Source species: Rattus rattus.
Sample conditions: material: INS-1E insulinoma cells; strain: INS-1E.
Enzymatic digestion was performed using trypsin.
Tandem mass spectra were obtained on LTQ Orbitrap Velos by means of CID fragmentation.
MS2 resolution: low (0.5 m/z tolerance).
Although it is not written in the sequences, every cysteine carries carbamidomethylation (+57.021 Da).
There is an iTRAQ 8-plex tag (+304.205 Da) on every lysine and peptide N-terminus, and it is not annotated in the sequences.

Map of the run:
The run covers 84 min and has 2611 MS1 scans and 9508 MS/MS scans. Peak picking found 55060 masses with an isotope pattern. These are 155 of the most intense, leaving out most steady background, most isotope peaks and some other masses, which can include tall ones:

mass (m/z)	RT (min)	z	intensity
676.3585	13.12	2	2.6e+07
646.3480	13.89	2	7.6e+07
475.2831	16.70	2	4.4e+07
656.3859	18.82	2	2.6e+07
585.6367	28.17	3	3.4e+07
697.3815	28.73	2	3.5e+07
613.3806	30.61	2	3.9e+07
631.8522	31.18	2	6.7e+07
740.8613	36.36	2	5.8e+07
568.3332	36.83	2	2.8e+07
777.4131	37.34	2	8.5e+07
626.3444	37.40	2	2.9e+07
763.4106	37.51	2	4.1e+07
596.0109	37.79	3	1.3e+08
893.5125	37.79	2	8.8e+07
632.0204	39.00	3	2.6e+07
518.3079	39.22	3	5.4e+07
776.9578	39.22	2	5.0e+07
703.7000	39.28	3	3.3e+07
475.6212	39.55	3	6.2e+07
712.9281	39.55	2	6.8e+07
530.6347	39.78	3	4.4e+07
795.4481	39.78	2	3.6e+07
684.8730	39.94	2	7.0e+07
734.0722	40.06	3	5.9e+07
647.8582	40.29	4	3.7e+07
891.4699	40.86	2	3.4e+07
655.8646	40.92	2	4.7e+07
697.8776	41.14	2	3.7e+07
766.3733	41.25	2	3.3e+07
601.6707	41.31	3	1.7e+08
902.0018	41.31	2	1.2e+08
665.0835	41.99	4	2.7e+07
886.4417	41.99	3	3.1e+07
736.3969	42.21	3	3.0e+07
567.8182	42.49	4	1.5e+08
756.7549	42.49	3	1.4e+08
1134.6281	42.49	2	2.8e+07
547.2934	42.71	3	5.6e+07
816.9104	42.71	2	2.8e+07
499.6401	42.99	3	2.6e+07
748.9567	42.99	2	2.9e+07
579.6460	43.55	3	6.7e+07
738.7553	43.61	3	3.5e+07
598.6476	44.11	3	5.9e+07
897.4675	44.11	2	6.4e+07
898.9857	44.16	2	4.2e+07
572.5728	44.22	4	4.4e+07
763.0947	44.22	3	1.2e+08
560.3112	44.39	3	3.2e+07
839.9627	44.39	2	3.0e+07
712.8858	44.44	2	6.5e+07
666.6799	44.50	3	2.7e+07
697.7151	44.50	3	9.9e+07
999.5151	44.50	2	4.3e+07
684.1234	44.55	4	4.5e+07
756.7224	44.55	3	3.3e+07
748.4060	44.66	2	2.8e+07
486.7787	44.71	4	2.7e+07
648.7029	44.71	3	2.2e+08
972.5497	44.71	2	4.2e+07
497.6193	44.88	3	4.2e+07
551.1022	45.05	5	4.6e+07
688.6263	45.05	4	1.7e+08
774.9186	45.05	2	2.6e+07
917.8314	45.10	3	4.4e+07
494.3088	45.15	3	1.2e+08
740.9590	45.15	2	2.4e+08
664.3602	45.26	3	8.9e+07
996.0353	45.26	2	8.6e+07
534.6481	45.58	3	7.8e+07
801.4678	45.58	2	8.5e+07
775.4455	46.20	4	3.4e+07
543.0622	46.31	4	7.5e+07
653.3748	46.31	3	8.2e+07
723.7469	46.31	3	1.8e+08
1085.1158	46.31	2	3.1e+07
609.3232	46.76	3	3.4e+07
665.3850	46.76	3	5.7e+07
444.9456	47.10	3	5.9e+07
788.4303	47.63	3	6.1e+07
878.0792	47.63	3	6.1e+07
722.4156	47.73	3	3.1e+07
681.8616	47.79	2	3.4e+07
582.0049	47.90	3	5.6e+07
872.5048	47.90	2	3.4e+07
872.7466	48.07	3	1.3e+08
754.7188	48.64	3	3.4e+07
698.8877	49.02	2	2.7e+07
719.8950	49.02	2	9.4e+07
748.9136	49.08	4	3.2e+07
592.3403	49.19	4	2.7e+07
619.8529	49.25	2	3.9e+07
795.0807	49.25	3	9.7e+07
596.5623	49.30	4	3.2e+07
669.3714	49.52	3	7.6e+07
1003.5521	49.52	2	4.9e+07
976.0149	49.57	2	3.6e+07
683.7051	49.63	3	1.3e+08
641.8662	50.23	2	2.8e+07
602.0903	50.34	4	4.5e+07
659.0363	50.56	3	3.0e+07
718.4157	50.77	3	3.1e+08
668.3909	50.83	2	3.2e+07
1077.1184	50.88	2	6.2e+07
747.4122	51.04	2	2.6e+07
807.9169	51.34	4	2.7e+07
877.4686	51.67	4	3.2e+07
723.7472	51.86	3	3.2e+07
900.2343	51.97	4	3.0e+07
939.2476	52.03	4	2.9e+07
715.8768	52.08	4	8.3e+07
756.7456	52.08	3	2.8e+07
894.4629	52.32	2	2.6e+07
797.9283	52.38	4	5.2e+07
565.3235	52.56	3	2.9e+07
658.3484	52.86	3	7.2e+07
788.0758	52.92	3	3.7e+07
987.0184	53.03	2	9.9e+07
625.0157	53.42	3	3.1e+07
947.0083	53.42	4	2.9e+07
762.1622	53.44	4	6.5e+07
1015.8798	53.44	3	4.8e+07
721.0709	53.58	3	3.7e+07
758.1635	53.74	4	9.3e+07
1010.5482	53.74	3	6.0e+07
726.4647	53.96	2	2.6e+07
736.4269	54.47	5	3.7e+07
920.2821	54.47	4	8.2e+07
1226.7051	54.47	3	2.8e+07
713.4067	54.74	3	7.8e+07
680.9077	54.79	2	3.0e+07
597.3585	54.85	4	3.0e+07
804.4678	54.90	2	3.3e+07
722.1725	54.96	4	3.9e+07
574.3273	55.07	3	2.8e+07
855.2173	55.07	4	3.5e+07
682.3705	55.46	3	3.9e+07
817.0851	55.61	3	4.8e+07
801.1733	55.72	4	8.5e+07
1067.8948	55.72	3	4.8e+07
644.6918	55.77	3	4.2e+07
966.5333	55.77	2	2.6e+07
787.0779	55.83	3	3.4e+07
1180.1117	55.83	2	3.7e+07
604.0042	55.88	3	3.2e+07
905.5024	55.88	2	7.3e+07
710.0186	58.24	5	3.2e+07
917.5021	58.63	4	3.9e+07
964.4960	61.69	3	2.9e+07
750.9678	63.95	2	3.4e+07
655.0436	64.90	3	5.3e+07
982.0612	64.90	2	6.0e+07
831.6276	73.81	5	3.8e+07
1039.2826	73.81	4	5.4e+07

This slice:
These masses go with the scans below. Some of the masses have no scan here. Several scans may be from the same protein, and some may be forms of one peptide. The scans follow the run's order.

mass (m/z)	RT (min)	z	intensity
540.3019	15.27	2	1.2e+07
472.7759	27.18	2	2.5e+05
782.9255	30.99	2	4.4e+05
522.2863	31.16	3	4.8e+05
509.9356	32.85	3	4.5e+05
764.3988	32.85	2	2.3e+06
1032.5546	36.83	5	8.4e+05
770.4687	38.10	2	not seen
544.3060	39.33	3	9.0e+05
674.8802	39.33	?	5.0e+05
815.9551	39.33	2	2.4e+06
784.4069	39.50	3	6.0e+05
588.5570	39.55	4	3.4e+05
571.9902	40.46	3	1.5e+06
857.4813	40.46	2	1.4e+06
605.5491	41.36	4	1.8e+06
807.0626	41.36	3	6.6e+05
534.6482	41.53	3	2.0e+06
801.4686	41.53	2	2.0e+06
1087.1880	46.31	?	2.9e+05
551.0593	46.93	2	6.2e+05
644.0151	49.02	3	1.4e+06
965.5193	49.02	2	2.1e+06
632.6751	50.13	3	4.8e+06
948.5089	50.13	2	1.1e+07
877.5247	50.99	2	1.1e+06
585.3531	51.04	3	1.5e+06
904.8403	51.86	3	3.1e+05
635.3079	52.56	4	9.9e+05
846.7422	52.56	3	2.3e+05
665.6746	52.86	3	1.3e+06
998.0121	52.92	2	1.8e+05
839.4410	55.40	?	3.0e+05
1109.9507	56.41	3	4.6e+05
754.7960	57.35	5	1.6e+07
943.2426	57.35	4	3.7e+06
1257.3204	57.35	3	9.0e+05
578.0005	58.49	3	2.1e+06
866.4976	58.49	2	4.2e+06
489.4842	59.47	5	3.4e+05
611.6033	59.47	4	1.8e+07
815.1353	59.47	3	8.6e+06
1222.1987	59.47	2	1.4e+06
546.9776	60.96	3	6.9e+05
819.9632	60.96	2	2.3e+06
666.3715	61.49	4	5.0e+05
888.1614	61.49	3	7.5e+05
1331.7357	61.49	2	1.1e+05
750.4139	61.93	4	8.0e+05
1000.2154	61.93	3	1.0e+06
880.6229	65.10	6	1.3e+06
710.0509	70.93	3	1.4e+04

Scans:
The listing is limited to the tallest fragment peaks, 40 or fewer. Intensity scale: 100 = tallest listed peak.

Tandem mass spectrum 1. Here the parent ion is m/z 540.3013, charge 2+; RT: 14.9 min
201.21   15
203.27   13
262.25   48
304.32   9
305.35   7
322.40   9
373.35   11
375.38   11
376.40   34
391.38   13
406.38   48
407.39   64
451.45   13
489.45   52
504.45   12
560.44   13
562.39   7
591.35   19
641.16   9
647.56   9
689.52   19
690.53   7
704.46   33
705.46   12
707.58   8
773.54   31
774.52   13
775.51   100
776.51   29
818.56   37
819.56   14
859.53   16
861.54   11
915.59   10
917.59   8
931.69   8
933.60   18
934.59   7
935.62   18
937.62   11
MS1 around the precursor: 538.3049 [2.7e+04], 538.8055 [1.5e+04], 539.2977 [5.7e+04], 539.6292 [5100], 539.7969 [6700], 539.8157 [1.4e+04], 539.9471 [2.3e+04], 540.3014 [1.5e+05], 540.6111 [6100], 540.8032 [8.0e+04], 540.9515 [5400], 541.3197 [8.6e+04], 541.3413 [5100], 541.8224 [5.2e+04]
Interpretation: ALAEESR, more likely than not
Interpreted peaks: y2 at 262.25 | y3-H2O at 373.35 | b1 at 376.40 | y3 at 391.38 | b2 at 489.45 | b3 at 560.44 | y5 at 591.35 | b4 at 689.52 | b4 M+1 at 690.53 | y6 at 704.46 | y6 M+1 at 705.46 | b5 at 818.56 | b5 M+1 at 819.56

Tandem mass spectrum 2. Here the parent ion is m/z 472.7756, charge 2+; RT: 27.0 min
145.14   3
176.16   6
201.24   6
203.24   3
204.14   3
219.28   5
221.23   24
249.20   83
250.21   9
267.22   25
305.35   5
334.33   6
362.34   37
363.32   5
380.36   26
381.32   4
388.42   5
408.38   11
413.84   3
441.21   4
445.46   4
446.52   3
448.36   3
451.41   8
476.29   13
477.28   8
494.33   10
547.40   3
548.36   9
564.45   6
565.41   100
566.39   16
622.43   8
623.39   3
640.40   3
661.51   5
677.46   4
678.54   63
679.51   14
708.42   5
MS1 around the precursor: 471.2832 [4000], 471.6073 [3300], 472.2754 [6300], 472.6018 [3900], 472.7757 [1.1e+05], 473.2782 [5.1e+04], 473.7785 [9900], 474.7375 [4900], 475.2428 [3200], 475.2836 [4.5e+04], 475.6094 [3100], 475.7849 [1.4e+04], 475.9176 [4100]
Interpretation: unassigned

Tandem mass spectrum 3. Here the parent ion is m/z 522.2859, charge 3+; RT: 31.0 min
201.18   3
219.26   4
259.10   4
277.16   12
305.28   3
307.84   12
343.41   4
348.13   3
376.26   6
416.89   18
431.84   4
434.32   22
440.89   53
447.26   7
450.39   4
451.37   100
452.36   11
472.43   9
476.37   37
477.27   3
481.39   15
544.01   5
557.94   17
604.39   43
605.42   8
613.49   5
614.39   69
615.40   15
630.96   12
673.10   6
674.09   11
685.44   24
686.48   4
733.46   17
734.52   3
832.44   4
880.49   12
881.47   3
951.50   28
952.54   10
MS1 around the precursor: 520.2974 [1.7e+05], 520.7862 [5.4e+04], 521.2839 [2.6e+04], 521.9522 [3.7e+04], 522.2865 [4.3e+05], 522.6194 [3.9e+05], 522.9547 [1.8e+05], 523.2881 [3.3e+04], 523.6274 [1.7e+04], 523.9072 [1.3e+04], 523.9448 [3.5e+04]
Interpretation: EAVEM[Oxidation]AYK, almost certain
Interpreted peaks: y2++ at 307.84 | y3++ at 343.41 | y4++ at 416.89 | b5-H2O++ at 431.84 | b1 at 434.32 | b5++ at 440.89 | y1 at 451.37 | y1 M+1 at 452.36 | y5-H2O++ at 472.43 | b6++ at 476.37 | y5++ at 481.39 | b7++ at 557.94 | b3 at 604.39 | b3 M+1 at 605.42 | y2 at 614.39 | y2 M+1 at 615.40 | y3 at 685.44 | y3 M+1 at 686.48 | b4 at 733.46 | b4 M+1 at 734.52 | y4 at 832.44 | b5 at 880.49 | b5 M+1 at 881.47 | b6 at 951.50 | b6 M+1 at 952.54

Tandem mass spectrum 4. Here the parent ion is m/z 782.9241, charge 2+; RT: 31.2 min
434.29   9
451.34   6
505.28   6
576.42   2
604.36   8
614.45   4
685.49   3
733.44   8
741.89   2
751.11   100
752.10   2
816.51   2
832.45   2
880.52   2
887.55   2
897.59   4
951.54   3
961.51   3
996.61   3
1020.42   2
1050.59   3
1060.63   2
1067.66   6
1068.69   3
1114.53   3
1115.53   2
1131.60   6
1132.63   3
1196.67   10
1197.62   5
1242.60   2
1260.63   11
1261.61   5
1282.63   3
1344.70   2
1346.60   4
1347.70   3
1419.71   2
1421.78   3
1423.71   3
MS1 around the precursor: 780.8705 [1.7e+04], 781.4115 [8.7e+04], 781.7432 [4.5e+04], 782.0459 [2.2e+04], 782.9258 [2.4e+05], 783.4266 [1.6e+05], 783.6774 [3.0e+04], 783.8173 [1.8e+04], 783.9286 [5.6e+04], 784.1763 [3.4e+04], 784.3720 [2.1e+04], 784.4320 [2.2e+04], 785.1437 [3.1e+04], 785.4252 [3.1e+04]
The same neutral mass as scan 3, at another charge and at about the same time. Shared peaks include scan 3's b3, b4, b5, b6, y1, y2, y3 and y4.
Interpretation: EAVEM[Oxidation]AYK, almost certain
Interpreted peaks: b1 at 434.29 | y1 at 451.34 | b2 at 505.28 | a3 at 576.42 | b3 at 604.36 | y2 at 614.45 | y3 at 685.49 | b4 at 733.44 | y4 at 832.45 | b5 at 880.52 | b6 at 951.54 | y5 at 961.51 | y6 at 1060.63 | b7 at 1114.53 | b7 M+1 at 1115.53 | y7 at 1131.60 | y7 M+1 at 1132.63

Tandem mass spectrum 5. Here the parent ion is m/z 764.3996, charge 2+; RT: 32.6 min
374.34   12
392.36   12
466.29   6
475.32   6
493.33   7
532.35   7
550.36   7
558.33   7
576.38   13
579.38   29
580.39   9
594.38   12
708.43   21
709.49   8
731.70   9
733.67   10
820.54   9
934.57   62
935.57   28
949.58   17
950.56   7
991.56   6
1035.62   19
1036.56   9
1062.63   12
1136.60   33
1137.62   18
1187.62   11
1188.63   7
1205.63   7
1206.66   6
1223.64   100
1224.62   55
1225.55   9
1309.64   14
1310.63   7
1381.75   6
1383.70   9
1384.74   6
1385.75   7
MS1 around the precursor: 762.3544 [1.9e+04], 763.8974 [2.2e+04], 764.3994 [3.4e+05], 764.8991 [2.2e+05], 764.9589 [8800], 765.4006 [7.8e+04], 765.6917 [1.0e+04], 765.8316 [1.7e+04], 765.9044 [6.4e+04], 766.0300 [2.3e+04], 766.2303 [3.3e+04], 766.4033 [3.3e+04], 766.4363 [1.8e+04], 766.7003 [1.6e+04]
Interpretation: STTPEELYQR, almost certain
Interpreted peaks: b1 at 392.36 | y3 at 466.29 | b2-H2O at 475.32 | b2 at 493.33 | b3-H2O at 576.38 | y4 at 579.38 | y4 M+1 at 580.39 | b3 at 594.38 | y5 at 708.43 | y5 M+1 at 709.49 | b5 at 820.54 | y7 at 934.57 | y7 M+1 at 935.57 | b6 at 949.58 | b6 M+1 at 950.56 | y8 at 1035.62 | y8 M+1 at 1036.56 | b7 at 1062.63 | y9 at 1136.60 | y9 M+1 at 1137.62

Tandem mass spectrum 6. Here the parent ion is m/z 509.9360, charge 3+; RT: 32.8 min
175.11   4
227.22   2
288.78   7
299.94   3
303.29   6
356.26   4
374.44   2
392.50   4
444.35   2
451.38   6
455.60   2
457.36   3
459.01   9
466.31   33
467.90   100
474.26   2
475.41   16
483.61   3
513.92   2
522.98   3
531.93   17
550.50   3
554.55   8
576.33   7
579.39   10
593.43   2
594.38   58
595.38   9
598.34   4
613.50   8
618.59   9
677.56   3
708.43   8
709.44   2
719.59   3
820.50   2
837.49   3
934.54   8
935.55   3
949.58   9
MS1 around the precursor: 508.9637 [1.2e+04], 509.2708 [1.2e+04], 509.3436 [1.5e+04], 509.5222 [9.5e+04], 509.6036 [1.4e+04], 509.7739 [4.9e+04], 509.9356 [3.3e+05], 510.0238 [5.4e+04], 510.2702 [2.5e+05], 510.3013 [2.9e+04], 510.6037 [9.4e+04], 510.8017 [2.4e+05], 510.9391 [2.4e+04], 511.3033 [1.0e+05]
The same neutral mass as scan 5, at another charge and at about the same time. The peaks in common include scan 5's b3, b5, b6, y3, y4, y5 and y7.
Interpretation: STTPEELYQR, almost certain
Interpreted peaks: y1 at 175.11 | y2 at 303.29 | y7-H2O++ at 459.01 | y3 at 466.31 | y7++ at 467.90 | b6++ or b2-H2O at 475.41 | b7-H2O++ at 522.98 | b7++ at 531.93 | b3-H2O at 576.33 | y4 at 579.39 | b3 at 594.38 | b3 M+1 at 595.38 | b8++ at 613.50 | b9++ at 677.56 | y5 at 708.43 | y5 M+1 at 709.44 | b5 at 820.50 | y6 at 837.49 | y7 at 934.54 | y7 M+1 at 935.55 | b6 at 949.58

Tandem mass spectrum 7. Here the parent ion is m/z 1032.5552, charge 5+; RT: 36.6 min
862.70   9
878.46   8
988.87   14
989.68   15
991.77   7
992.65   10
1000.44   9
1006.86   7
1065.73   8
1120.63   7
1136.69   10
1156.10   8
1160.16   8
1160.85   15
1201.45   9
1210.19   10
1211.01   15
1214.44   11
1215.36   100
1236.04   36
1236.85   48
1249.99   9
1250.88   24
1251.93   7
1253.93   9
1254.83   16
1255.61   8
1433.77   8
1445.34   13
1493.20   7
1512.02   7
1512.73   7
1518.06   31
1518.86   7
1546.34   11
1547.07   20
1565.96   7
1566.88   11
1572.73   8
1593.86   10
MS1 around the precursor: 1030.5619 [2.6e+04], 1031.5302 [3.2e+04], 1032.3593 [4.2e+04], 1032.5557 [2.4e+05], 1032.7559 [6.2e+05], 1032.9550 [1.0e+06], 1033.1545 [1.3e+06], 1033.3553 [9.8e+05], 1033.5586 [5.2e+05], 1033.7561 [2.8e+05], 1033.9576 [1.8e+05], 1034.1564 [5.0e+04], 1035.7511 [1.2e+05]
Interpretation: no confident match

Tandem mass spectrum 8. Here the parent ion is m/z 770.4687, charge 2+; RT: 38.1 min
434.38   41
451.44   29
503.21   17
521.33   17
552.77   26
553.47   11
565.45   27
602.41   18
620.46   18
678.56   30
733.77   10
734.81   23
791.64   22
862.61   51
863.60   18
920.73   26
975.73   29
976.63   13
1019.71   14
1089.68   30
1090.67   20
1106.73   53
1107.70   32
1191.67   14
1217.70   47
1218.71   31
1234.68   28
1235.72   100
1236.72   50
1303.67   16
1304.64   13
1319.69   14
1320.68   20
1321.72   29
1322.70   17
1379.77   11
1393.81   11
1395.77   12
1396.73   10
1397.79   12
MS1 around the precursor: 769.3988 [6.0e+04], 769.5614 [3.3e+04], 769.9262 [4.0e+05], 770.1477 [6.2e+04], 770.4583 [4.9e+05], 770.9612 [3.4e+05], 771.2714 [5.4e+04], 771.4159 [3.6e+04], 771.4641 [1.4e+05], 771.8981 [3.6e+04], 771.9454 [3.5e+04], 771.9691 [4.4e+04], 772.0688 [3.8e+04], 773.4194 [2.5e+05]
Interpretation: ESVEIINK, highly likely
Interpreted peaks: b1 at 434.38 | y1 at 451.44 | b2 at 521.33 | y2 at 565.45 | b3-H2O at 602.41 | b3 at 620.46 | y3 at 678.56 | y4 at 791.64 | b5 at 862.61 | b5 M+1 at 863.60 | y5 at 920.73 | b6 at 975.73 | b6 M+1 at 976.63 | y6 at 1019.71 | b7 at 1089.68 | b7 M+1 at 1090.67 | y7 at 1106.73 | y7 M+1 at 1107.70

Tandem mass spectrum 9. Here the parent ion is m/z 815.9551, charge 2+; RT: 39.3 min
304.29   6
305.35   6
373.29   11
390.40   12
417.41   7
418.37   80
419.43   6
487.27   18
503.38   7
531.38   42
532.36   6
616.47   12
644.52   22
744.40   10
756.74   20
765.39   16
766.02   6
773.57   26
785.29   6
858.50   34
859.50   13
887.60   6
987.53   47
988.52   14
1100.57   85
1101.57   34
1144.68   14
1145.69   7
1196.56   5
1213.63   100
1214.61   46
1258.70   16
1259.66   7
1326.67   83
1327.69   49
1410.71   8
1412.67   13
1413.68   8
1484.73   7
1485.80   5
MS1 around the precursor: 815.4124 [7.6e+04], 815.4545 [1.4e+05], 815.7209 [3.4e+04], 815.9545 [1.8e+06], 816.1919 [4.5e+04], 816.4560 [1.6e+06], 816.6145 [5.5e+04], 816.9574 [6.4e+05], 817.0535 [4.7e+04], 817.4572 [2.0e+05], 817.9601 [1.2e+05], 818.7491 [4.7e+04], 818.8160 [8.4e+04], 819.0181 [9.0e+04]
Interpretation: LIIENQENPRT, almost certain
Interpreted peaks: y3 at 373.29 | a1 at 390.40 | b1 at 418.37 | b1 M+1 at 419.43 | y4 at 487.27 | a2 at 503.38 | b2 at 531.38 | b2 M+1 at 532.36 | a3 at 616.47 | b3 at 644.52 | y6 at 744.40 | b10++ at 756.74 | b4 at 773.57 | y7 at 858.50 | y7 M+1 at 859.50 | b5 at 887.60 | y8 at 987.53 | y8 M+1 at 988.52 | y9 at 1100.57 | y9 M+1 at 1101.57 | b7 at 1144.68 | b7 M+1 at 1145.69 | y10-NH3 at 1196.56 | y10 at 1213.63 | y10 M+1 at 1214.61 | b8 at 1258.70 | b8 M+1 at 1259.66

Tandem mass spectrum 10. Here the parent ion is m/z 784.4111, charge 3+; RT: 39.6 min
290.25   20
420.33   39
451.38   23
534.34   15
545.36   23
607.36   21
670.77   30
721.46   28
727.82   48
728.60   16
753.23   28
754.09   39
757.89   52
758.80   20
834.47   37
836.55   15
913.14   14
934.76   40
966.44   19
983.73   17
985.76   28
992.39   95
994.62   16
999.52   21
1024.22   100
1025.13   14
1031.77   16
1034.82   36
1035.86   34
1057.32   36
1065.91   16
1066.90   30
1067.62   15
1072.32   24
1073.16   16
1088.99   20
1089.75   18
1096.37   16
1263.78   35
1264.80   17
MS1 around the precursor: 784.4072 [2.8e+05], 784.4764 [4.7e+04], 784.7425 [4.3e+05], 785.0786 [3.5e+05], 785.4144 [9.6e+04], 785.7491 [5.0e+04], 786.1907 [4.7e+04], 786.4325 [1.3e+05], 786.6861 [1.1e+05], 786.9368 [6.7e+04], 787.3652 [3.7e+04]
Interpretation: DNM[Oxidation]FSGLKINSTEDR, almost certain
Interpreted peaks: y2 at 290.25 | b1 at 420.33 | b2 at 534.34 | y5 at 607.36 | y6 at 721.46 | y7 at 834.47 | y14++ at 966.44 | b13++ at 1031.77 | b7-H2O at 1067.62 | b14++ at 1088.99

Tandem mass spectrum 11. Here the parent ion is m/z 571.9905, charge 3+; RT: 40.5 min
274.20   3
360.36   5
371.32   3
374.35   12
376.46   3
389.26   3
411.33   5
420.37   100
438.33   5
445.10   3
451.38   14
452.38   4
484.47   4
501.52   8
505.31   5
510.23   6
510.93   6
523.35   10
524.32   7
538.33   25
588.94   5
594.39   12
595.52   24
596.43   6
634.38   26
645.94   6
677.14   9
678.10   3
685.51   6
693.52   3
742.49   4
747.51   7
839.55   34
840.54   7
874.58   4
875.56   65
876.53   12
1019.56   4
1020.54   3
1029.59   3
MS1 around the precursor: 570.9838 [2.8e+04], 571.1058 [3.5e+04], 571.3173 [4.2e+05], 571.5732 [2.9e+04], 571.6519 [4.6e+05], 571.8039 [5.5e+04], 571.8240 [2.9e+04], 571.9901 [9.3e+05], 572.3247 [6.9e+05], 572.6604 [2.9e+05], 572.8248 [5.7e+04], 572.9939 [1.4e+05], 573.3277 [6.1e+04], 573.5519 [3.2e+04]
Interpretation: AEELQPGFSK, almost certain
Interpreted peaks: b4++ at 374.35 | y5-H2O++ at 411.33 | y5++ at 420.37 | b5++ at 438.33 | y1 at 451.38 | y1 M+1 at 452.38 | y6++ at 484.47 | b2 at 505.31 | y2 at 538.33 | b8++ at 588.94 | b3 at 634.38 | y3 at 685.51 | y4 at 742.49 | b4 at 747.51 | y5 at 839.55 | y5 M+1 at 840.54 | b5 at 875.56 | b5 M+1 at 876.53 | b7 at 1029.59

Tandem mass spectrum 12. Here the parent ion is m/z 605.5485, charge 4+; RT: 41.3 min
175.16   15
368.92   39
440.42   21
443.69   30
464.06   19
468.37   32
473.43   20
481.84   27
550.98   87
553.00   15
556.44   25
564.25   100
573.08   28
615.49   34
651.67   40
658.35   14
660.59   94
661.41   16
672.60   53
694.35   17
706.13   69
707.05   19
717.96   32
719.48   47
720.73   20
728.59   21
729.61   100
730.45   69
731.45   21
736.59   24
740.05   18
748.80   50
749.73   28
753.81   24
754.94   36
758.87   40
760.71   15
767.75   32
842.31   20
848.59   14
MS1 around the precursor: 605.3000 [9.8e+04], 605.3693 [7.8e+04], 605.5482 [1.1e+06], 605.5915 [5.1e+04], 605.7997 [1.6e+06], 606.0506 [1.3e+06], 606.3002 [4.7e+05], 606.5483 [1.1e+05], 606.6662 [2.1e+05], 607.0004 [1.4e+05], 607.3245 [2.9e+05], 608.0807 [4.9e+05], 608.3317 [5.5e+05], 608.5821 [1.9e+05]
Interpretation: YFDRVDENNPEYLRER, highly likely
Interpreted peaks: y1 at 175.16 | y5++ at 368.92 | a1 at 440.42 | b1 at 468.37 | y7++ at 481.84 | b6++ at 550.98 | y4-NH3 at 556.44 | y13+++ at 564.25 | b2 or b7++ at 615.49 | y10++ at 660.59 | b8++ at 672.60 | b14+++ at 706.13 | y11++ at 717.96 | b9++ at 729.61 | y5 at 736.59 | y12++ at 767.75 | b11++ at 842.31 | y6-NH3 at 848.59

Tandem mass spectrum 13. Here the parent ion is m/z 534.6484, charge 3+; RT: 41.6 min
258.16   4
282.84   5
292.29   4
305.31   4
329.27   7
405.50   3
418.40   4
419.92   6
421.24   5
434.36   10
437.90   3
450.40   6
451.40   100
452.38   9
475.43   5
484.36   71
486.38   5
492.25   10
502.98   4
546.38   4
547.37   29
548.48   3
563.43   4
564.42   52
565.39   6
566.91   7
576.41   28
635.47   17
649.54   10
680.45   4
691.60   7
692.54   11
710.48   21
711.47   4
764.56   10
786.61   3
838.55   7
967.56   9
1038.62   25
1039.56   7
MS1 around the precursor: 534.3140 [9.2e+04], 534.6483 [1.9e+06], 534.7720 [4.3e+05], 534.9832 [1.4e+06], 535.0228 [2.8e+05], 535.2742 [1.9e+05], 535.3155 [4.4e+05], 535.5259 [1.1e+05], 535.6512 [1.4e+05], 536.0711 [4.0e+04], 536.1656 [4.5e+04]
Interpretation: EIYQEALK, almost certain
Interpreted peaks: y2++ at 282.84 | b4++ at 419.92 | b1 at 434.36 | y5-H2O++ at 437.90 | y1 at 451.40 | y1 M+1 at 452.38 | b5-H2O++ at 475.43 | b5++ at 484.36 | y2-H2O at 546.38 | b2 at 547.37 | b2 M+1 at 548.48 | y2 at 564.42 | y2 M+1 at 565.39 | y3 at 635.47 | b3-H2O at 692.54 | b3 at 710.48 | b3 M+1 at 711.47 | y4 at 764.56 | b4 at 838.55 | b5 at 967.56 | b6 at 1038.62 | b6 M+1 at 1039.56

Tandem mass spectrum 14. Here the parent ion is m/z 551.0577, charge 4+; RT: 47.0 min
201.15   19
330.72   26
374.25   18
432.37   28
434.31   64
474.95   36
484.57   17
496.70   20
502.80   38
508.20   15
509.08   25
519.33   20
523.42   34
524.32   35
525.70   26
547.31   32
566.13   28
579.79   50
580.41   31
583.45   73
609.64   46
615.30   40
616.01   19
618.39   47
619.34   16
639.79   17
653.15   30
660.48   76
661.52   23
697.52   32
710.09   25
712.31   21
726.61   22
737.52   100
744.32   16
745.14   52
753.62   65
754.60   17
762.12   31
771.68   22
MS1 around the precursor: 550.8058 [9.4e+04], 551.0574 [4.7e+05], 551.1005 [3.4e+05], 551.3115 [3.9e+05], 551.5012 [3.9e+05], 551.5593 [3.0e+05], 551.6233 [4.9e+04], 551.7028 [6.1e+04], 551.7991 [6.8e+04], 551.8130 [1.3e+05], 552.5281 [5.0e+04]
Interpretation: not identified

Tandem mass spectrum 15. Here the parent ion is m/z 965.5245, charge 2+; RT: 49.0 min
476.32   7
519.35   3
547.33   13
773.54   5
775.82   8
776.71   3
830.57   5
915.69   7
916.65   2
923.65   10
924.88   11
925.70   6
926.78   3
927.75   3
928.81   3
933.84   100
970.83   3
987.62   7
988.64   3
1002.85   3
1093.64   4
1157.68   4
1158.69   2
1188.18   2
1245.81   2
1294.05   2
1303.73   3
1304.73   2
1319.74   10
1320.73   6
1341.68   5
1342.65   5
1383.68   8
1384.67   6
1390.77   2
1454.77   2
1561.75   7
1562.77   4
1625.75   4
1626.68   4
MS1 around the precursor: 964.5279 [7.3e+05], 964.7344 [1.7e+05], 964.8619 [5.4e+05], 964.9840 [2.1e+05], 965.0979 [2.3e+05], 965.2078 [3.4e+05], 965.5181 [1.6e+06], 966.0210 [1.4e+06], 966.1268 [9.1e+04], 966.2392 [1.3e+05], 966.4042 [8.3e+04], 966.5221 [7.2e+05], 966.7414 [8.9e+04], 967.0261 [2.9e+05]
Interpretation: GNAPEGLPQLM[Oxidation]EVVR, highly likely
Interpreted peaks: b2 at 476.32 | a3 at 519.35 | b3 at 547.33 | b5 at 773.54 | b6 at 830.57 | y8 at 987.62 | y8 M+1 at 988.64 | y10 at 1157.68 | y10 M+1 at 1158.69 | y12 at 1383.68 | y12 M+1 at 1384.67 | y13 at 1454.77

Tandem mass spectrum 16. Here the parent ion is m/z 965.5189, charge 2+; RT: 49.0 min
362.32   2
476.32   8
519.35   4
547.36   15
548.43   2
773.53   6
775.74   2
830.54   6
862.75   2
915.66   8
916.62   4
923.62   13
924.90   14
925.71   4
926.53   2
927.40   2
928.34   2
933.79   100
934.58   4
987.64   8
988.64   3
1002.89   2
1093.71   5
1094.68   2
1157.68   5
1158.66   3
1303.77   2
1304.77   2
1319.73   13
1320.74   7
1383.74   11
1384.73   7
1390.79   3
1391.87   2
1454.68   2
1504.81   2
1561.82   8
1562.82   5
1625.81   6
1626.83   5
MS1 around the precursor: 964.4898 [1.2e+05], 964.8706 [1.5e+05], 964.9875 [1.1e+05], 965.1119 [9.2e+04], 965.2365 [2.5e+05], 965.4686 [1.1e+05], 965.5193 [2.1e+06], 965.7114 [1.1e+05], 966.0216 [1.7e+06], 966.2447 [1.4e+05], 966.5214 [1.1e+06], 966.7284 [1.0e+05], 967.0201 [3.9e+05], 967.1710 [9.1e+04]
Same precursor as scan 15 and at about the same time. Recurring here: that scan's b2, b3, b5, b6, y8, y10, y12 and y13.
Interpretation: GNAPEGLPQLM[Oxidation]EVVR, highly likely
Interpreted peaks: b1 at 362.32 | b2 at 476.32 | a3 at 519.35 | b3 at 547.36 | b3 M+1 at 548.43 | b5 at 773.53 | b6 at 830.54 | a7 at 915.66 | y8 at 987.64 | y8 M+1 at 988.64 | y10 at 1157.68 | y10 M+1 at 1158.66 | y12 at 1383.74 | y12 M+1 at 1384.73 | y13 at 1454.68

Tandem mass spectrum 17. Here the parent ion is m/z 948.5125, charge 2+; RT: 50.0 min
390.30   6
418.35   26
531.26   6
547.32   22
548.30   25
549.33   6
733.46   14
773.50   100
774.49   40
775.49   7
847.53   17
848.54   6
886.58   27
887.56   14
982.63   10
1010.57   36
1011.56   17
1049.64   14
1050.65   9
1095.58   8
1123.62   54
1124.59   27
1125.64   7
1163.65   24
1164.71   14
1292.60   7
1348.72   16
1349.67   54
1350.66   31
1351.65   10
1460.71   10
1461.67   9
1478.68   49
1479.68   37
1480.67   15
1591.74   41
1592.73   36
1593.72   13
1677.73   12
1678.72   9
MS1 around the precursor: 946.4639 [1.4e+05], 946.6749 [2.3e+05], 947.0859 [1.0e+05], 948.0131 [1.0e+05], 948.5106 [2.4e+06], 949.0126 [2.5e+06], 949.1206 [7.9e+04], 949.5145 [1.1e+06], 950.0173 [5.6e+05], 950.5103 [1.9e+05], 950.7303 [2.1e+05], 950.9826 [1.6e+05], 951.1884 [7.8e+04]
Interpretation: IEGENYLPQPIYR, almost certain
Interpreted peaks: a1 at 390.30 | b1 at 418.35 | y4-NH3 at 531.26 | b2 at 547.32 | y4 at 548.30 | y4 M+1 at 549.33 | b4 at 733.46 | y6 at 773.50 | y6 M+1 at 774.49 | b5 at 847.53 | b5 M+1 at 848.54 | y7 at 886.58 | y7 M+1 at 887.56 | a6 at 982.63 | b6 at 1010.57 | b6 M+1 at 1011.56 | y8 at 1049.64 | y8 M+1 at 1050.65 | b7 at 1123.62 | b7 M+1 at 1124.59 | y9 at 1163.65 | y9 M+1 at 1164.71 | y10 at 1292.60 | b9 at 1348.72 | y11 at 1349.67 | y11 M+1 at 1350.66 | y12-H2O at 1460.71 | y12-H2O M+1 at 1461.67 | y12 at 1478.68 | y12 M+1 at 1479.68

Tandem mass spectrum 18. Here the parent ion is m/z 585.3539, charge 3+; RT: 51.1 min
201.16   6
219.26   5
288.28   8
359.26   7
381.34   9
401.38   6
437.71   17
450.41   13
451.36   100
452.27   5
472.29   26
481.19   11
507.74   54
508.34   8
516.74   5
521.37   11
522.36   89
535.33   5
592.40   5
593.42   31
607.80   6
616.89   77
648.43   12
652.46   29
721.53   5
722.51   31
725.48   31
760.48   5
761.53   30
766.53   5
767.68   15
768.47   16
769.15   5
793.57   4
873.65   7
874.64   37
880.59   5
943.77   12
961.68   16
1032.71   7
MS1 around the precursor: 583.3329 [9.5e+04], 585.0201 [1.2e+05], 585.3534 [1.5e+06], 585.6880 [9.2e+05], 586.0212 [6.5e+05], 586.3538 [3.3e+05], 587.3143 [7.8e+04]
Interpretation: TELLLSAEAAK, almost certain
Interpreted peaks: b4++ at 381.34 | b5++ at 437.71 | y1 at 451.36 | y1 M+1 at 452.27 | b6-H2O++ at 472.29 | b6++ at 481.19 | b7-H2O++ at 507.74 | y2 at 522.36 | b2 at 535.33 | y3 at 593.42 | b9++ at 616.89 | b3 at 648.43 | b10++ at 652.46 | y4 at 722.51 | b4 at 761.53 | y5 at 793.57 | b5 at 874.64 | y6 at 880.59 | b6 at 961.68 | b7 at 1032.71

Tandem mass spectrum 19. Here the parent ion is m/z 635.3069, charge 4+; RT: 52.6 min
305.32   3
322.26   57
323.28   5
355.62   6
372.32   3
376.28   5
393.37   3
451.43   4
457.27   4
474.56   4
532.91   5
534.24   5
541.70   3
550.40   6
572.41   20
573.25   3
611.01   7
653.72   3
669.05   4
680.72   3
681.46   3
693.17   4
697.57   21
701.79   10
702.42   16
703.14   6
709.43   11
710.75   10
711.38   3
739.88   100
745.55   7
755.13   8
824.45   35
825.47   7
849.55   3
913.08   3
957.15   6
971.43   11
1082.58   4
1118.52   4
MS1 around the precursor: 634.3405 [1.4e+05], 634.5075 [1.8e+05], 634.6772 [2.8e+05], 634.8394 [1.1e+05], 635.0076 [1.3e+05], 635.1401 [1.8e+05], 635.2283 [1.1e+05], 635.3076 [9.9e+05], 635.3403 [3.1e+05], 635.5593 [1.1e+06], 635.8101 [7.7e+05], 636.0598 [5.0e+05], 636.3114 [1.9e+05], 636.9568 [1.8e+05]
Interpretation: AW[Dioxidation]DDFFPGSDRFARPDFR, highly likely
Interpreted peaks: y2 at 322.26 | b1 at 376.28 | y8++ at 532.91 | y4 at 534.24 | y14+++ at 572.41 | a3 at 681.46 | y12-H2O++ or b15+++ at 701.79 | b3 at 709.43 | y12++ at 710.75 | b16+++ at 739.88 | b4 at 824.45 | b4 M+1 at 825.47 | b5 at 971.43 | b6 at 1118.52

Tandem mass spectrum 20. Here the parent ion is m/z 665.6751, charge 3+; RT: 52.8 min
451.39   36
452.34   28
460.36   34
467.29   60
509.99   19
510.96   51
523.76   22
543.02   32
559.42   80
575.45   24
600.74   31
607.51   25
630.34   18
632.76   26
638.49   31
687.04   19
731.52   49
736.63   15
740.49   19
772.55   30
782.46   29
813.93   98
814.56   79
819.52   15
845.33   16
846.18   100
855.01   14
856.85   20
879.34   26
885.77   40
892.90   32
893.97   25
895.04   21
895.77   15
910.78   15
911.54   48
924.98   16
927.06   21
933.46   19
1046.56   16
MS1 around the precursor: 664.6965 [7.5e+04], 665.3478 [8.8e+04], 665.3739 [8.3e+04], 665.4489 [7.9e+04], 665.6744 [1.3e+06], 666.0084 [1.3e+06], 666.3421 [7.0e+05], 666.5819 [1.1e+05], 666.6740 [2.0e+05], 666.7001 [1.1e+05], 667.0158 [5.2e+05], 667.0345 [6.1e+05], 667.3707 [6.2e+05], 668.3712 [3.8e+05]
Interpretation: FSNEEIAM[Oxidation]ATVTALR plus a sodium ion in place of a proton (+21.982 Da), site not determined, highly likely
Interpreted peaks: y4 at 460.36 | y5 at 559.42 | y11++ at 607.51 | b8++ at 632.76 | y7 at 731.52 | y14++ at 772.55 | b4 at 782.46 | b5 at 933.46 | b6 at 1046.56

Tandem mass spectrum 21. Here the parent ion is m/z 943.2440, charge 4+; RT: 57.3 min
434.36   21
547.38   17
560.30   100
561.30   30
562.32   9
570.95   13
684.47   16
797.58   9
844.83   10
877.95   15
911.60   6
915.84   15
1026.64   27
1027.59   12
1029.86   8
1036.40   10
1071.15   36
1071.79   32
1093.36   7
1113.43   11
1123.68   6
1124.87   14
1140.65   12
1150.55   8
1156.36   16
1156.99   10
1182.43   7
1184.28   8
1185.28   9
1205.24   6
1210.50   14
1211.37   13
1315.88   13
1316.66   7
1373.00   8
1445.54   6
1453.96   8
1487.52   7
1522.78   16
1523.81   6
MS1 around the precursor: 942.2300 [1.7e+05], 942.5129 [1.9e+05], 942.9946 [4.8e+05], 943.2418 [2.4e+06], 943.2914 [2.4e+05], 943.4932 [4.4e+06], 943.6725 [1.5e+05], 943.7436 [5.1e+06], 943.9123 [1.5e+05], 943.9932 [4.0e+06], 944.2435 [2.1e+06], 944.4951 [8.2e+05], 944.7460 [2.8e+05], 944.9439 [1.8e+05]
Interpretation: ELHLNDNPLGDEGLKLLCEGLRDPQCR, almost certain
Interpreted peaks: b1 at 434.36 | b2 at 547.38 | y4 at 560.30 | y4 M+1 at 561.30 | b7++ at 570.95 | b3 at 684.47 | b4 at 797.58 | b5 at 911.60 | y21+++ at 915.84 | b6 at 1026.64 | b6 M+1 at 1027.59 | y24+++ at 1029.86 | b23+++ at 1071.15 | b7-NH3 at 1123.68 | y16++ at 1124.87 | b7 at 1140.65 | y17++ at 1182.43 | b16++ at 1184.28 | y18++ at 1210.50 | y20++ at 1315.88 | y21++ at 1373.00 | y23++ at 1487.52 | b11 at 1522.78 | b11 M+1 at 1523.81

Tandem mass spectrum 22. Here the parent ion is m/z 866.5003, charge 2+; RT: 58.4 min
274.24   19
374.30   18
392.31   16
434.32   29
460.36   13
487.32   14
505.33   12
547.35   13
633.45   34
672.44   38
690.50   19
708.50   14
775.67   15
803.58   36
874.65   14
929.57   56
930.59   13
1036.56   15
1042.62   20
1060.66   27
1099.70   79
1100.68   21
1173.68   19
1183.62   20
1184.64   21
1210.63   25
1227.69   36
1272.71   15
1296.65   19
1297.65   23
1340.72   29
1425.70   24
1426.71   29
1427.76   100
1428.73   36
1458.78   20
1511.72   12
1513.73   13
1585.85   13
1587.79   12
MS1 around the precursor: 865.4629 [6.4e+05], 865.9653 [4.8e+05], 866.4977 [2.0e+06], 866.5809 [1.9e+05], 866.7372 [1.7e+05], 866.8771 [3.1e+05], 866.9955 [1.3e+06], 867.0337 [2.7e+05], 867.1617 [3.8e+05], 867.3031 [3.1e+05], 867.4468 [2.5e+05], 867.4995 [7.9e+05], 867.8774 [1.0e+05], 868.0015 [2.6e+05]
Interpretation: SLQGLAGEIVGEVR, almost certain
Interpreted peaks: y2 at 274.24 | b1 at 392.31 | y4 at 460.36 | b2-H2O at 487.32 | b2 at 505.33 | b3 at 633.45 | y6 at 672.44 | b4 at 690.50 | b5 at 803.58 | b6 at 874.65 | y9 at 929.57 | y9 M+1 at 930.59 | y10 at 1042.62 | b8 at 1060.66 | y11 at 1099.70 | y11 M+1 at 1100.68 | b9 at 1173.68 | y12-NH3 at 1210.63 | y12 at 1227.69 | b10 at 1272.71 | y13 at 1340.72 | b12 at 1458.78

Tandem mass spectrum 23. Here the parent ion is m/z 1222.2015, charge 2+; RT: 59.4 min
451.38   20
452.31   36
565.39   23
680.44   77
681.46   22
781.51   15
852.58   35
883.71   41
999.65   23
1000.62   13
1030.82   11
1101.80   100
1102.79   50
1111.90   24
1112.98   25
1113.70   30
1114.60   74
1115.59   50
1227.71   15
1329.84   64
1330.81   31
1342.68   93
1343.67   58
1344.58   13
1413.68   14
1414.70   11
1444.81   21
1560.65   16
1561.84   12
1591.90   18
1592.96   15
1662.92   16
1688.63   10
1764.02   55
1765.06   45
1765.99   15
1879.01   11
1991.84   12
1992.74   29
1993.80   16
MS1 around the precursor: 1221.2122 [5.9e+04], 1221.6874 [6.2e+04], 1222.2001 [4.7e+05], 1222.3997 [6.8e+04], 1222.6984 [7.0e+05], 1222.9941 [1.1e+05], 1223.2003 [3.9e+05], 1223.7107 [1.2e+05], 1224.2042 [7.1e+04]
Interpretation: FLDTAFDLDAFKK, almost certain
Interpreted peaks: y1 at 451.38 | b1 at 452.31 | b2 at 565.39 | b3 at 680.44 | b3 M+1 at 681.46 | b4 at 781.51 | b5 at 852.58 | y2 at 883.71 | b6 at 999.65 | b6 M+1 at 1000.62 | y3 at 1030.82 | y4 at 1101.80 | y4 M+1 at 1102.79 | b7 at 1114.60 | b7 M+1 at 1115.59 | b8 at 1227.71 | y6 at 1329.84 | y6 M+1 at 1330.81 | b9 at 1342.68 | b9 M+1 at 1343.67 | b10 at 1413.68 | b10 M+1 at 1414.70 | y7 at 1444.81 | y8 at 1591.90 | y8 M+1 at 1592.96 | y9 at 1662.92 | y10 at 1764.02 | y10 M+1 at 1765.06 | y11 at 1879.01

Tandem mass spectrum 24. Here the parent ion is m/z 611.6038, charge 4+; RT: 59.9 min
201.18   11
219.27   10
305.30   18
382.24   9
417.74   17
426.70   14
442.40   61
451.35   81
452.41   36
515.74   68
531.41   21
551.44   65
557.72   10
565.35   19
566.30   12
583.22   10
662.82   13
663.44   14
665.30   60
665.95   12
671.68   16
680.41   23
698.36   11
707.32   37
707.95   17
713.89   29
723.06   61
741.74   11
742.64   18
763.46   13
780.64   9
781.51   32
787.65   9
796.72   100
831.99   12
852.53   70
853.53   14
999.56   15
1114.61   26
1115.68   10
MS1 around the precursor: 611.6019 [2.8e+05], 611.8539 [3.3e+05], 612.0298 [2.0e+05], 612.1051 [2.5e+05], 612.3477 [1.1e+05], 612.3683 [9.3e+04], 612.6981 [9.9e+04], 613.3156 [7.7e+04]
Same neutral mass as scan 23, at another charge and at about the same time. Shared peaks include scan 23's b2, b3, b4, b5, b6, b7 and y1.
Interpretation: FLDTAFDLDAFKK, almost certain
Interpreted peaks: y2++ at 442.40 | y1 at 451.35 | y8+++ at 531.41 | y4++ at 551.44 | b7++ at 557.72 | b2 at 565.35 | b9-H2O++ at 662.82 | y6++ at 665.30 | b3 at 680.41 | b10-H2O++ at 698.36 | b10++ at 707.32 | y7++ at 723.06 | b4-H2O at 763.46 | b4 at 781.51 | y8-H2O++ at 787.65 | y8++ at 796.72 | y9++ at 831.99 | b5 at 852.53 | b5 M+1 at 853.53 | b6 at 999.56 | b7 at 1114.61 | b7 M+1 at 1115.68

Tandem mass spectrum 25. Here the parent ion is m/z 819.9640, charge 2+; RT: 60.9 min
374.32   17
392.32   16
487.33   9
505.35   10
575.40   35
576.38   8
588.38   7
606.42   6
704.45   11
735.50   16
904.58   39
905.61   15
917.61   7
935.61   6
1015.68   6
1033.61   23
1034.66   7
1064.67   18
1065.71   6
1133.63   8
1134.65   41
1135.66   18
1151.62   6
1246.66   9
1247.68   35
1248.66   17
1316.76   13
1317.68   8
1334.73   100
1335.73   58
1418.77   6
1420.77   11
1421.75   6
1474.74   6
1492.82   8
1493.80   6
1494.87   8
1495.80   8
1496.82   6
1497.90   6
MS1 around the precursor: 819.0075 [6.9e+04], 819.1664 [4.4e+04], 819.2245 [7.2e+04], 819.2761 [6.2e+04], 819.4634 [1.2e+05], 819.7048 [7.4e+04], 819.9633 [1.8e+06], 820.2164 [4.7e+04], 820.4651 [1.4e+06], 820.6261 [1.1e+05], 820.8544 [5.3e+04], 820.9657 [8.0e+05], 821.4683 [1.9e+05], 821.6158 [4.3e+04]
Interpretation: SLTESLESILSR, almost certain
Interpreted peaks: b1 at 392.32 | b2-H2O at 487.33 | b2 at 505.35 | y5 at 575.40 | y5 M+1 at 576.38 | b3-H2O at 588.38 | b3 at 606.42 | y6 at 704.45 | b4 at 735.50 | y8 at 904.58 | y8 M+1 at 905.61 | b6-H2O at 917.61 | b6 at 935.61 | y9-H2O at 1015.68 | y9 at 1033.61 | y9 M+1 at 1034.66 | b7 at 1064.67 | b7 M+1 at 1065.71 | b8-H2O at 1133.63 | y10 at 1134.65 | y10 M+1 at 1135.66 | b8 at 1151.62 | b9-H2O at 1246.66 | y11 at 1247.68 | y11 M+1 at 1248.66

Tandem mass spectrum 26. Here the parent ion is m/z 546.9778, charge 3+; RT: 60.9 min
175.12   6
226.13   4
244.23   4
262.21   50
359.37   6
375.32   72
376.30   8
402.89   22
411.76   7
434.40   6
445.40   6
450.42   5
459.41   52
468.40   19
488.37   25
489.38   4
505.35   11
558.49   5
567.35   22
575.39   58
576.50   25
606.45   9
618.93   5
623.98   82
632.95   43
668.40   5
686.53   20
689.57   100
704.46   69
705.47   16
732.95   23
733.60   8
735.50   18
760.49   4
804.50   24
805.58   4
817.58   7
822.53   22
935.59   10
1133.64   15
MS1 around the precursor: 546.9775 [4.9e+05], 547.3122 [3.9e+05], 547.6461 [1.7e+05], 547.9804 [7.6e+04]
Same neutral mass as scan 25, in a different charge state and at about the same time. Recurring here: scan 25's b2, b3, b4, b6, y5 and y6.
Interpretation: SLTESLESILSR, almost certain
Interpreted peaks: y1 at 175.12 | y2-H2O at 244.23 | y2 at 262.21 | y3 at 375.32 | y3 M+1 at 376.30 | b5++ at 411.76 | b6-H2O++ at 459.41 | b6++ at 468.40 | y4 at 488.37 | y4 M+1 at 489.38 | b2 at 505.35 | b8-H2O++ at 567.35 | y5 at 575.39 | b3 at 606.45 | b9-H2O++ at 623.98 | b9++ at 632.95 | y6-H2O at 686.53 | b10++ at 689.57 | y6 at 704.46 | y6 M+1 at 705.47 | b11++ at 732.95 | b4 at 735.50 | b5-H2O at 804.50 | b5-H2O M+1 at 805.58 | y7 at 817.58 | b5 at 822.53 | b6 at 935.59 | b8-H2O at 1133.64

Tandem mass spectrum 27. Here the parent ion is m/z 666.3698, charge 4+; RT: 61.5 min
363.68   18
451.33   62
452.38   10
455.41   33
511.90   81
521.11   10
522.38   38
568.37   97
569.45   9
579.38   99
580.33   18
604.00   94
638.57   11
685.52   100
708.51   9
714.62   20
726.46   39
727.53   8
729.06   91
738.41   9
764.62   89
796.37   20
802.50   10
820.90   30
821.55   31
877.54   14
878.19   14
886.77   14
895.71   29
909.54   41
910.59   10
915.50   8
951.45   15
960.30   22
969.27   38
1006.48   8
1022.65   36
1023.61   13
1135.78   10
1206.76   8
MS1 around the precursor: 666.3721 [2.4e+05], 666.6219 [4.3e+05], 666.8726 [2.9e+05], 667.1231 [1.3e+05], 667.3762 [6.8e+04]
Interpretation: AEYQILLASPEVNGFFGAK, almost certain
Interpreted peaks: y4++ at 363.68 | y1 at 451.33 | y1 M+1 at 452.38 | b5++ at 455.41 | y2 at 522.38 | y3 at 579.38 | y3 M+1 at 580.33 | b8++ at 604.00 | b9-H2O++ at 638.57 | y10++ at 685.52 | y4-H2O at 708.51 | y4 at 726.46 | y4 M+1 at 727.53 | y11++ at 729.06 | y12++ at 764.62 | b4 at 796.37 | y13++ at 820.90 | y14++ at 877.54 | b14-H2O++ at 886.77 | b14++ at 895.71 | b5 at 909.54 | b5 M+1 at 910.59 | b15-H2O++ at 960.30 | b15++ at 969.27 | b6 at 1022.65 | b6 M+1 at 1023.61 | b7 at 1135.78 | b8 at 1206.76

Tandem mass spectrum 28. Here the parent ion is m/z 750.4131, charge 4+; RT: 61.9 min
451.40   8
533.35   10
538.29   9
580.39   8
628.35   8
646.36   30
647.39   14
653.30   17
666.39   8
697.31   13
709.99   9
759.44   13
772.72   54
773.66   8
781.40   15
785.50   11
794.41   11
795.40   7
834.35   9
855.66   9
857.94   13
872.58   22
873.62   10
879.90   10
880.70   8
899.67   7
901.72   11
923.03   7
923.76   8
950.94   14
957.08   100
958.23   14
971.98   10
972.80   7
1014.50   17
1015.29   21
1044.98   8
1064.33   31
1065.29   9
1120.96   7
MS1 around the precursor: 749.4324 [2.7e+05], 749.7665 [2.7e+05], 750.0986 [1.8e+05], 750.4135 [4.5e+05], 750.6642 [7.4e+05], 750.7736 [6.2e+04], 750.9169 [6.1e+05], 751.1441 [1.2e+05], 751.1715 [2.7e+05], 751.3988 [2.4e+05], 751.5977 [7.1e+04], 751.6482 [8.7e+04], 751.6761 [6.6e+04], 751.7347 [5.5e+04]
Interpretation: QLLLTADDRVNPCIGGVILFHETL, almost certain
Interpreted peaks: y5-H2O at 628.35 | y5 at 646.36 | y5 M+1 at 647.39 | y6 at 759.44 | b11++ or b4 at 772.72 | y14++ at 785.50 | b5-H2O at 855.66 | y7 at 872.58 | b21+++ at 879.90 | b22+++ at 923.03 | b16++ at 1014.50 | b17++ at 1064.33 | b18++ at 1120.96

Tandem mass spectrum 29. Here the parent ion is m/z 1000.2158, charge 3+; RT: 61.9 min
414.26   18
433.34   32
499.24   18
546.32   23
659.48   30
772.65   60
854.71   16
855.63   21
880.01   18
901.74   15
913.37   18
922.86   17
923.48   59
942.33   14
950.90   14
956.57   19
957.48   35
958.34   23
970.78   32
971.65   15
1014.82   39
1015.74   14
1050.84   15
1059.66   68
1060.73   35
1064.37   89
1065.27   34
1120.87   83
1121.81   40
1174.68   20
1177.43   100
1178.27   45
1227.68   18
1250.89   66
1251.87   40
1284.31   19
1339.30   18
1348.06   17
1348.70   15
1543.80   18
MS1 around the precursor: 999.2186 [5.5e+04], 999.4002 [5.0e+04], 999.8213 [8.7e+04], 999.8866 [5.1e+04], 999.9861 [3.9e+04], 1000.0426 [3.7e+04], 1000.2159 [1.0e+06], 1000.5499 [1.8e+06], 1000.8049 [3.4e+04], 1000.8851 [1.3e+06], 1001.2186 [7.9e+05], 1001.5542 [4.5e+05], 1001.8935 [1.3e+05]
Same neutral mass as scan 28, at another charge and at about the same time. Shared peaks include that scan's b16++, b17++, b18++, b21+++ and b22+++.
Interpretation: QLLLTADDRVNPCIGGVILFHETL, almost certain
Interpreted peaks: b1 at 433.34 | y4 at 499.24 | b2 at 546.32 | b3 at 659.48 | b11++ or b4 at 772.65 | b5-H2O at 855.63 | b21+++ at 880.01 | y16++ at 913.37 | b22+++ at 922.86 | b23+++ at 956.57 | b14++ at 957.48 | y17++ at 970.78 | b16++ at 1014.82 | b7 at 1059.66 | b7 M+1 at 1060.73 | b17++ at 1064.37 | b18++ at 1120.87 | b8 at 1174.68 | b19++ at 1177.43 | b20++ at 1250.89 | b11 at 1543.80

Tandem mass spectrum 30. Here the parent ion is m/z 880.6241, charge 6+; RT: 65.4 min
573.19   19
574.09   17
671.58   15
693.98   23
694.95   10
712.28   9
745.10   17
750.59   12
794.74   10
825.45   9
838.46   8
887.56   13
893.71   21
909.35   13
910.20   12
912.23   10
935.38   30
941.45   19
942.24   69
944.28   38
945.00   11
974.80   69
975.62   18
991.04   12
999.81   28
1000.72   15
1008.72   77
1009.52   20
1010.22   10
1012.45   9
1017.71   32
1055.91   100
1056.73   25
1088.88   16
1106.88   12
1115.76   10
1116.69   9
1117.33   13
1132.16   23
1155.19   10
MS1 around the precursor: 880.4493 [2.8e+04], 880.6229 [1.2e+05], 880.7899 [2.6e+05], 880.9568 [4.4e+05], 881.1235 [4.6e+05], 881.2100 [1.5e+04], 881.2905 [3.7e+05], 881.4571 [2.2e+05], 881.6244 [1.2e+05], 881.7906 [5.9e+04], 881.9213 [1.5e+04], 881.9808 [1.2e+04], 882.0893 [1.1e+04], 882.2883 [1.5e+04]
Interpretation: SASYKPVFVTEITDDLHFYVQDVETGTQLEKLM[Oxidation]ENM[Oxidation]R, almost certain
Interpreted peaks: b7++ at 671.58 | y8++ at 693.98 | y5 at 712.28 | b8++ at 745.10 | y9++ at 750.59 | b9++ at 794.74 | y6 at 825.45 | y12++ at 893.71 | y13++ at 944.28 | b20+++ at 974.80 | y14++ at 1008.72 | b22+++ at 1055.91 | y16++ at 1115.76

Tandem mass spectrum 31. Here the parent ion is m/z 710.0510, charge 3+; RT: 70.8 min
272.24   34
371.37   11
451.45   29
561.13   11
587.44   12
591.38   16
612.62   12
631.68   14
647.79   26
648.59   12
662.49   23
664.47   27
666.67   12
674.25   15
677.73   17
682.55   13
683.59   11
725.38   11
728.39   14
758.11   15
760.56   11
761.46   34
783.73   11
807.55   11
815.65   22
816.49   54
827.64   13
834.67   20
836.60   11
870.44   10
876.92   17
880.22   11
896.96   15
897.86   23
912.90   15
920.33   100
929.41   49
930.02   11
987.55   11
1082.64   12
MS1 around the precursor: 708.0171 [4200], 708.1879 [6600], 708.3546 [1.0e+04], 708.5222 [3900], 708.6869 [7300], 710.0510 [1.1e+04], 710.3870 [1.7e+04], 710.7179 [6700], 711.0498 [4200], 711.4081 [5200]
Interpretation: VAAEFLFVLCSESVPR, highly likely
Interpreted peaks: y2 at 272.24 | y3 at 371.37 | y5 at 587.44 | b8++ at 591.38 | b9++ at 647.79 | y6 at 674.25 | b10++ at 728.39 | y7-H2O at 816.49 | y14++ at 827.64 | b13-H2O++ at 870.44 | b14-H2O++ at 920.33 | b14++ at 929.41 | b7 at 1082.64

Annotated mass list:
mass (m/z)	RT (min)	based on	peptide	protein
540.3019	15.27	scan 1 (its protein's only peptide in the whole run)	ALAEESR (uncertain)	Ccdc126, if the peptide is right (rests on one peptide)
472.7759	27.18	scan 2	unassigned	-
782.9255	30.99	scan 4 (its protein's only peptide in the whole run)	EAVEM[Oxidation]AYK	Usp47 (rests on one peptide)
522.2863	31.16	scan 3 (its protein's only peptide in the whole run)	EAVEM[Oxidation]AYK	Usp47 (rests on one peptide)
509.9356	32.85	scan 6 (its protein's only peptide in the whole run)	STTPEELYQR	Nbas (rests on one peptide)
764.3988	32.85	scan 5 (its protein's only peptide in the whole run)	STTPEELYQR	Nbas (rests on one peptide)
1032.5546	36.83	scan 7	unassigned	-
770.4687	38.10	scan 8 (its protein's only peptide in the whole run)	ESVEIINK	Oat (rests on one peptide)
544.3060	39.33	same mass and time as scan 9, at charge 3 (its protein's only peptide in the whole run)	LIIENQENPRT	Lyrm4 (rests on one peptide)
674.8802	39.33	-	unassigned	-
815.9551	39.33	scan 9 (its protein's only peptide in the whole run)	LIIENQENPRT	Lyrm4 (rests on one peptide)
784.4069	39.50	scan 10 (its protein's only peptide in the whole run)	DNM[Oxidation]FSGLKINSTEDR	Gpi (rests on one peptide)
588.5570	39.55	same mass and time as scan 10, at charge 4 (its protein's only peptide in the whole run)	DNM[Oxidation]FSGLKINSTEDR	Gpi (rests on one peptide)
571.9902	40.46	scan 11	AEELQPGFSK	Rmdn3
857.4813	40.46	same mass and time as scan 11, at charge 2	AEELQPGFSK	Rmdn3
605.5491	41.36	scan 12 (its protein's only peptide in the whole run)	YFDRVDENNPEYLRER	Add1 (rests on one peptide)
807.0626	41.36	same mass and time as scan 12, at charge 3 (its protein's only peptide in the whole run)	YFDRVDENNPEYLRER	Add1 (rests on one peptide)
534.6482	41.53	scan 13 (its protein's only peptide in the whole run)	EIYQEALK	Ttc19 (rests on one peptide)
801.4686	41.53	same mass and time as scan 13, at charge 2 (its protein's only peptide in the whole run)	EIYQEALK	Ttc19 (rests on one peptide)
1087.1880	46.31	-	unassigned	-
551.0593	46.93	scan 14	unassigned	-
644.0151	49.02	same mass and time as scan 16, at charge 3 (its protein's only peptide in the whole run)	GNAPEGLPQLM[Oxidation]EVVR	Cnot1 (rests on one peptide)
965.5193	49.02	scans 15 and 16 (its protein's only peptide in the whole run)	GNAPEGLPQLM[Oxidation]EVVR	Cnot1 (rests on one peptide)
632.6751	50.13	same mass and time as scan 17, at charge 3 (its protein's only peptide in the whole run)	IEGENYLPQPIYR	Selenot (rests on one peptide)
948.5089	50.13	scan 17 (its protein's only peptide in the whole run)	IEGENYLPQPIYR	Selenot (rests on one peptide)
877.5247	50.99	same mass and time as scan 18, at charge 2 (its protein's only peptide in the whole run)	TELLLSAEAAK	Eea1 (rests on one peptide)
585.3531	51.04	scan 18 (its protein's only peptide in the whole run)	TELLLSAEAAK	Eea1 (rests on one peptide)
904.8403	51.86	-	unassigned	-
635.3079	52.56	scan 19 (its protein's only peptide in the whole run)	AW[Dioxidation]DDFFPGSDRFARPDFR	Arl6ip5 (rests on one peptide)
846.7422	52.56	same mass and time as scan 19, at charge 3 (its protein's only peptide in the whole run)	AW[Dioxidation]DDFFPGSDRFARPDFR	Arl6ip5 (rests on one peptide)
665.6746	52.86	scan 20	FSNEEIAM[Oxidation]ATVTALR + a sodium ion in place of a proton (+21.982 Da) (site open)	Aldoa
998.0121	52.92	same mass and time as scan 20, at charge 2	FSNEEIAM[Oxidation]ATVTALR with a sodium ion in place of a proton (+21.982 Da) (unlocalised)	Aldoa
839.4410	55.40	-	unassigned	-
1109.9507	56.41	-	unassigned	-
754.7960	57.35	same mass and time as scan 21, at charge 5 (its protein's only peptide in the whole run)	ELHLNDNPLGDEGLKLLCEGLRDPQCR	Rnh1 (rests on one peptide)
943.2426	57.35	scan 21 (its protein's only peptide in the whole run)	ELHLNDNPLGDEGLKLLCEGLRDPQCR	Rnh1 (rests on one peptide)
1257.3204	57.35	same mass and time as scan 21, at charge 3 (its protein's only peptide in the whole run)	ELHLNDNPLGDEGLKLLCEGLRDPQCR	Rnh1 (rests on one peptide)
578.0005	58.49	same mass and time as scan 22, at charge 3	SLQGLAGEIVGEVR	Rmdn3
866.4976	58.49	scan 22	SLQGLAGEIVGEVR	Rmdn3
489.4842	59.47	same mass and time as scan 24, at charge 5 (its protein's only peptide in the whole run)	FLDTAFDLDAFKK	Ogdh (rests on one peptide)
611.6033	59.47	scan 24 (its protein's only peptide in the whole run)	FLDTAFDLDAFKK	Ogdh (rests on one peptide)
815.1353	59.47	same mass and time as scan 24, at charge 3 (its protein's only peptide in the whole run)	FLDTAFDLDAFKK	Ogdh (rests on one peptide)
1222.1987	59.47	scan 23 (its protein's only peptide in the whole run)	FLDTAFDLDAFKK	Ogdh (rests on one peptide)
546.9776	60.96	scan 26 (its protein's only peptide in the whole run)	SLTESLESILSR	Tbc1d1 (rests on one peptide)
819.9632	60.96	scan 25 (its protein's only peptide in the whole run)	SLTESLESILSR	Tbc1d1 (rests on one peptide)
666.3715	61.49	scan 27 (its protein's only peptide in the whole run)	AEYQILLASPEVNGFFGAK	Pgs1 (rests on one peptide)
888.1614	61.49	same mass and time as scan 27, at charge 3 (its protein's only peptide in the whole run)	AEYQILLASPEVNGFFGAK	Pgs1 (rests on one peptide)
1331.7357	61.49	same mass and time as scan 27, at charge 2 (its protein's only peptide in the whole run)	AEYQILLASPEVNGFFGAK	Pgs1 (rests on one peptide)
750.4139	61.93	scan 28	QLLLTADDRVNPCIGGVILFHETL	Aldoa
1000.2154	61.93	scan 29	QLLLTADDRVNPCIGGVILFHETL	Aldoa
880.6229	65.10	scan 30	SASYKPVFVTEITDDLHFYVQDVETGTQLEKLM[Oxidation]ENM[Oxidation]R	Snd1
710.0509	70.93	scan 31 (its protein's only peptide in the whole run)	VAAEFLFVLCSESVPR	Ric8a (rests on one peptide)

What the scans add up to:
- Scans 11 and 22: 2 peptides of Regulator of microtubule dynamics protein 3 (Rmdn3, Q66H15, Rattus norvegicus). These scans cover residues 114-127 and 410-419 of its 471 residues.
- Scans 20, 28 and 29: 2 peptides of Fructose-bisphosphate aldolase A (Aldoa, P05065, Rattus norvegicus). These scans cover residues 61-84 and 244-258 of its 364 residues.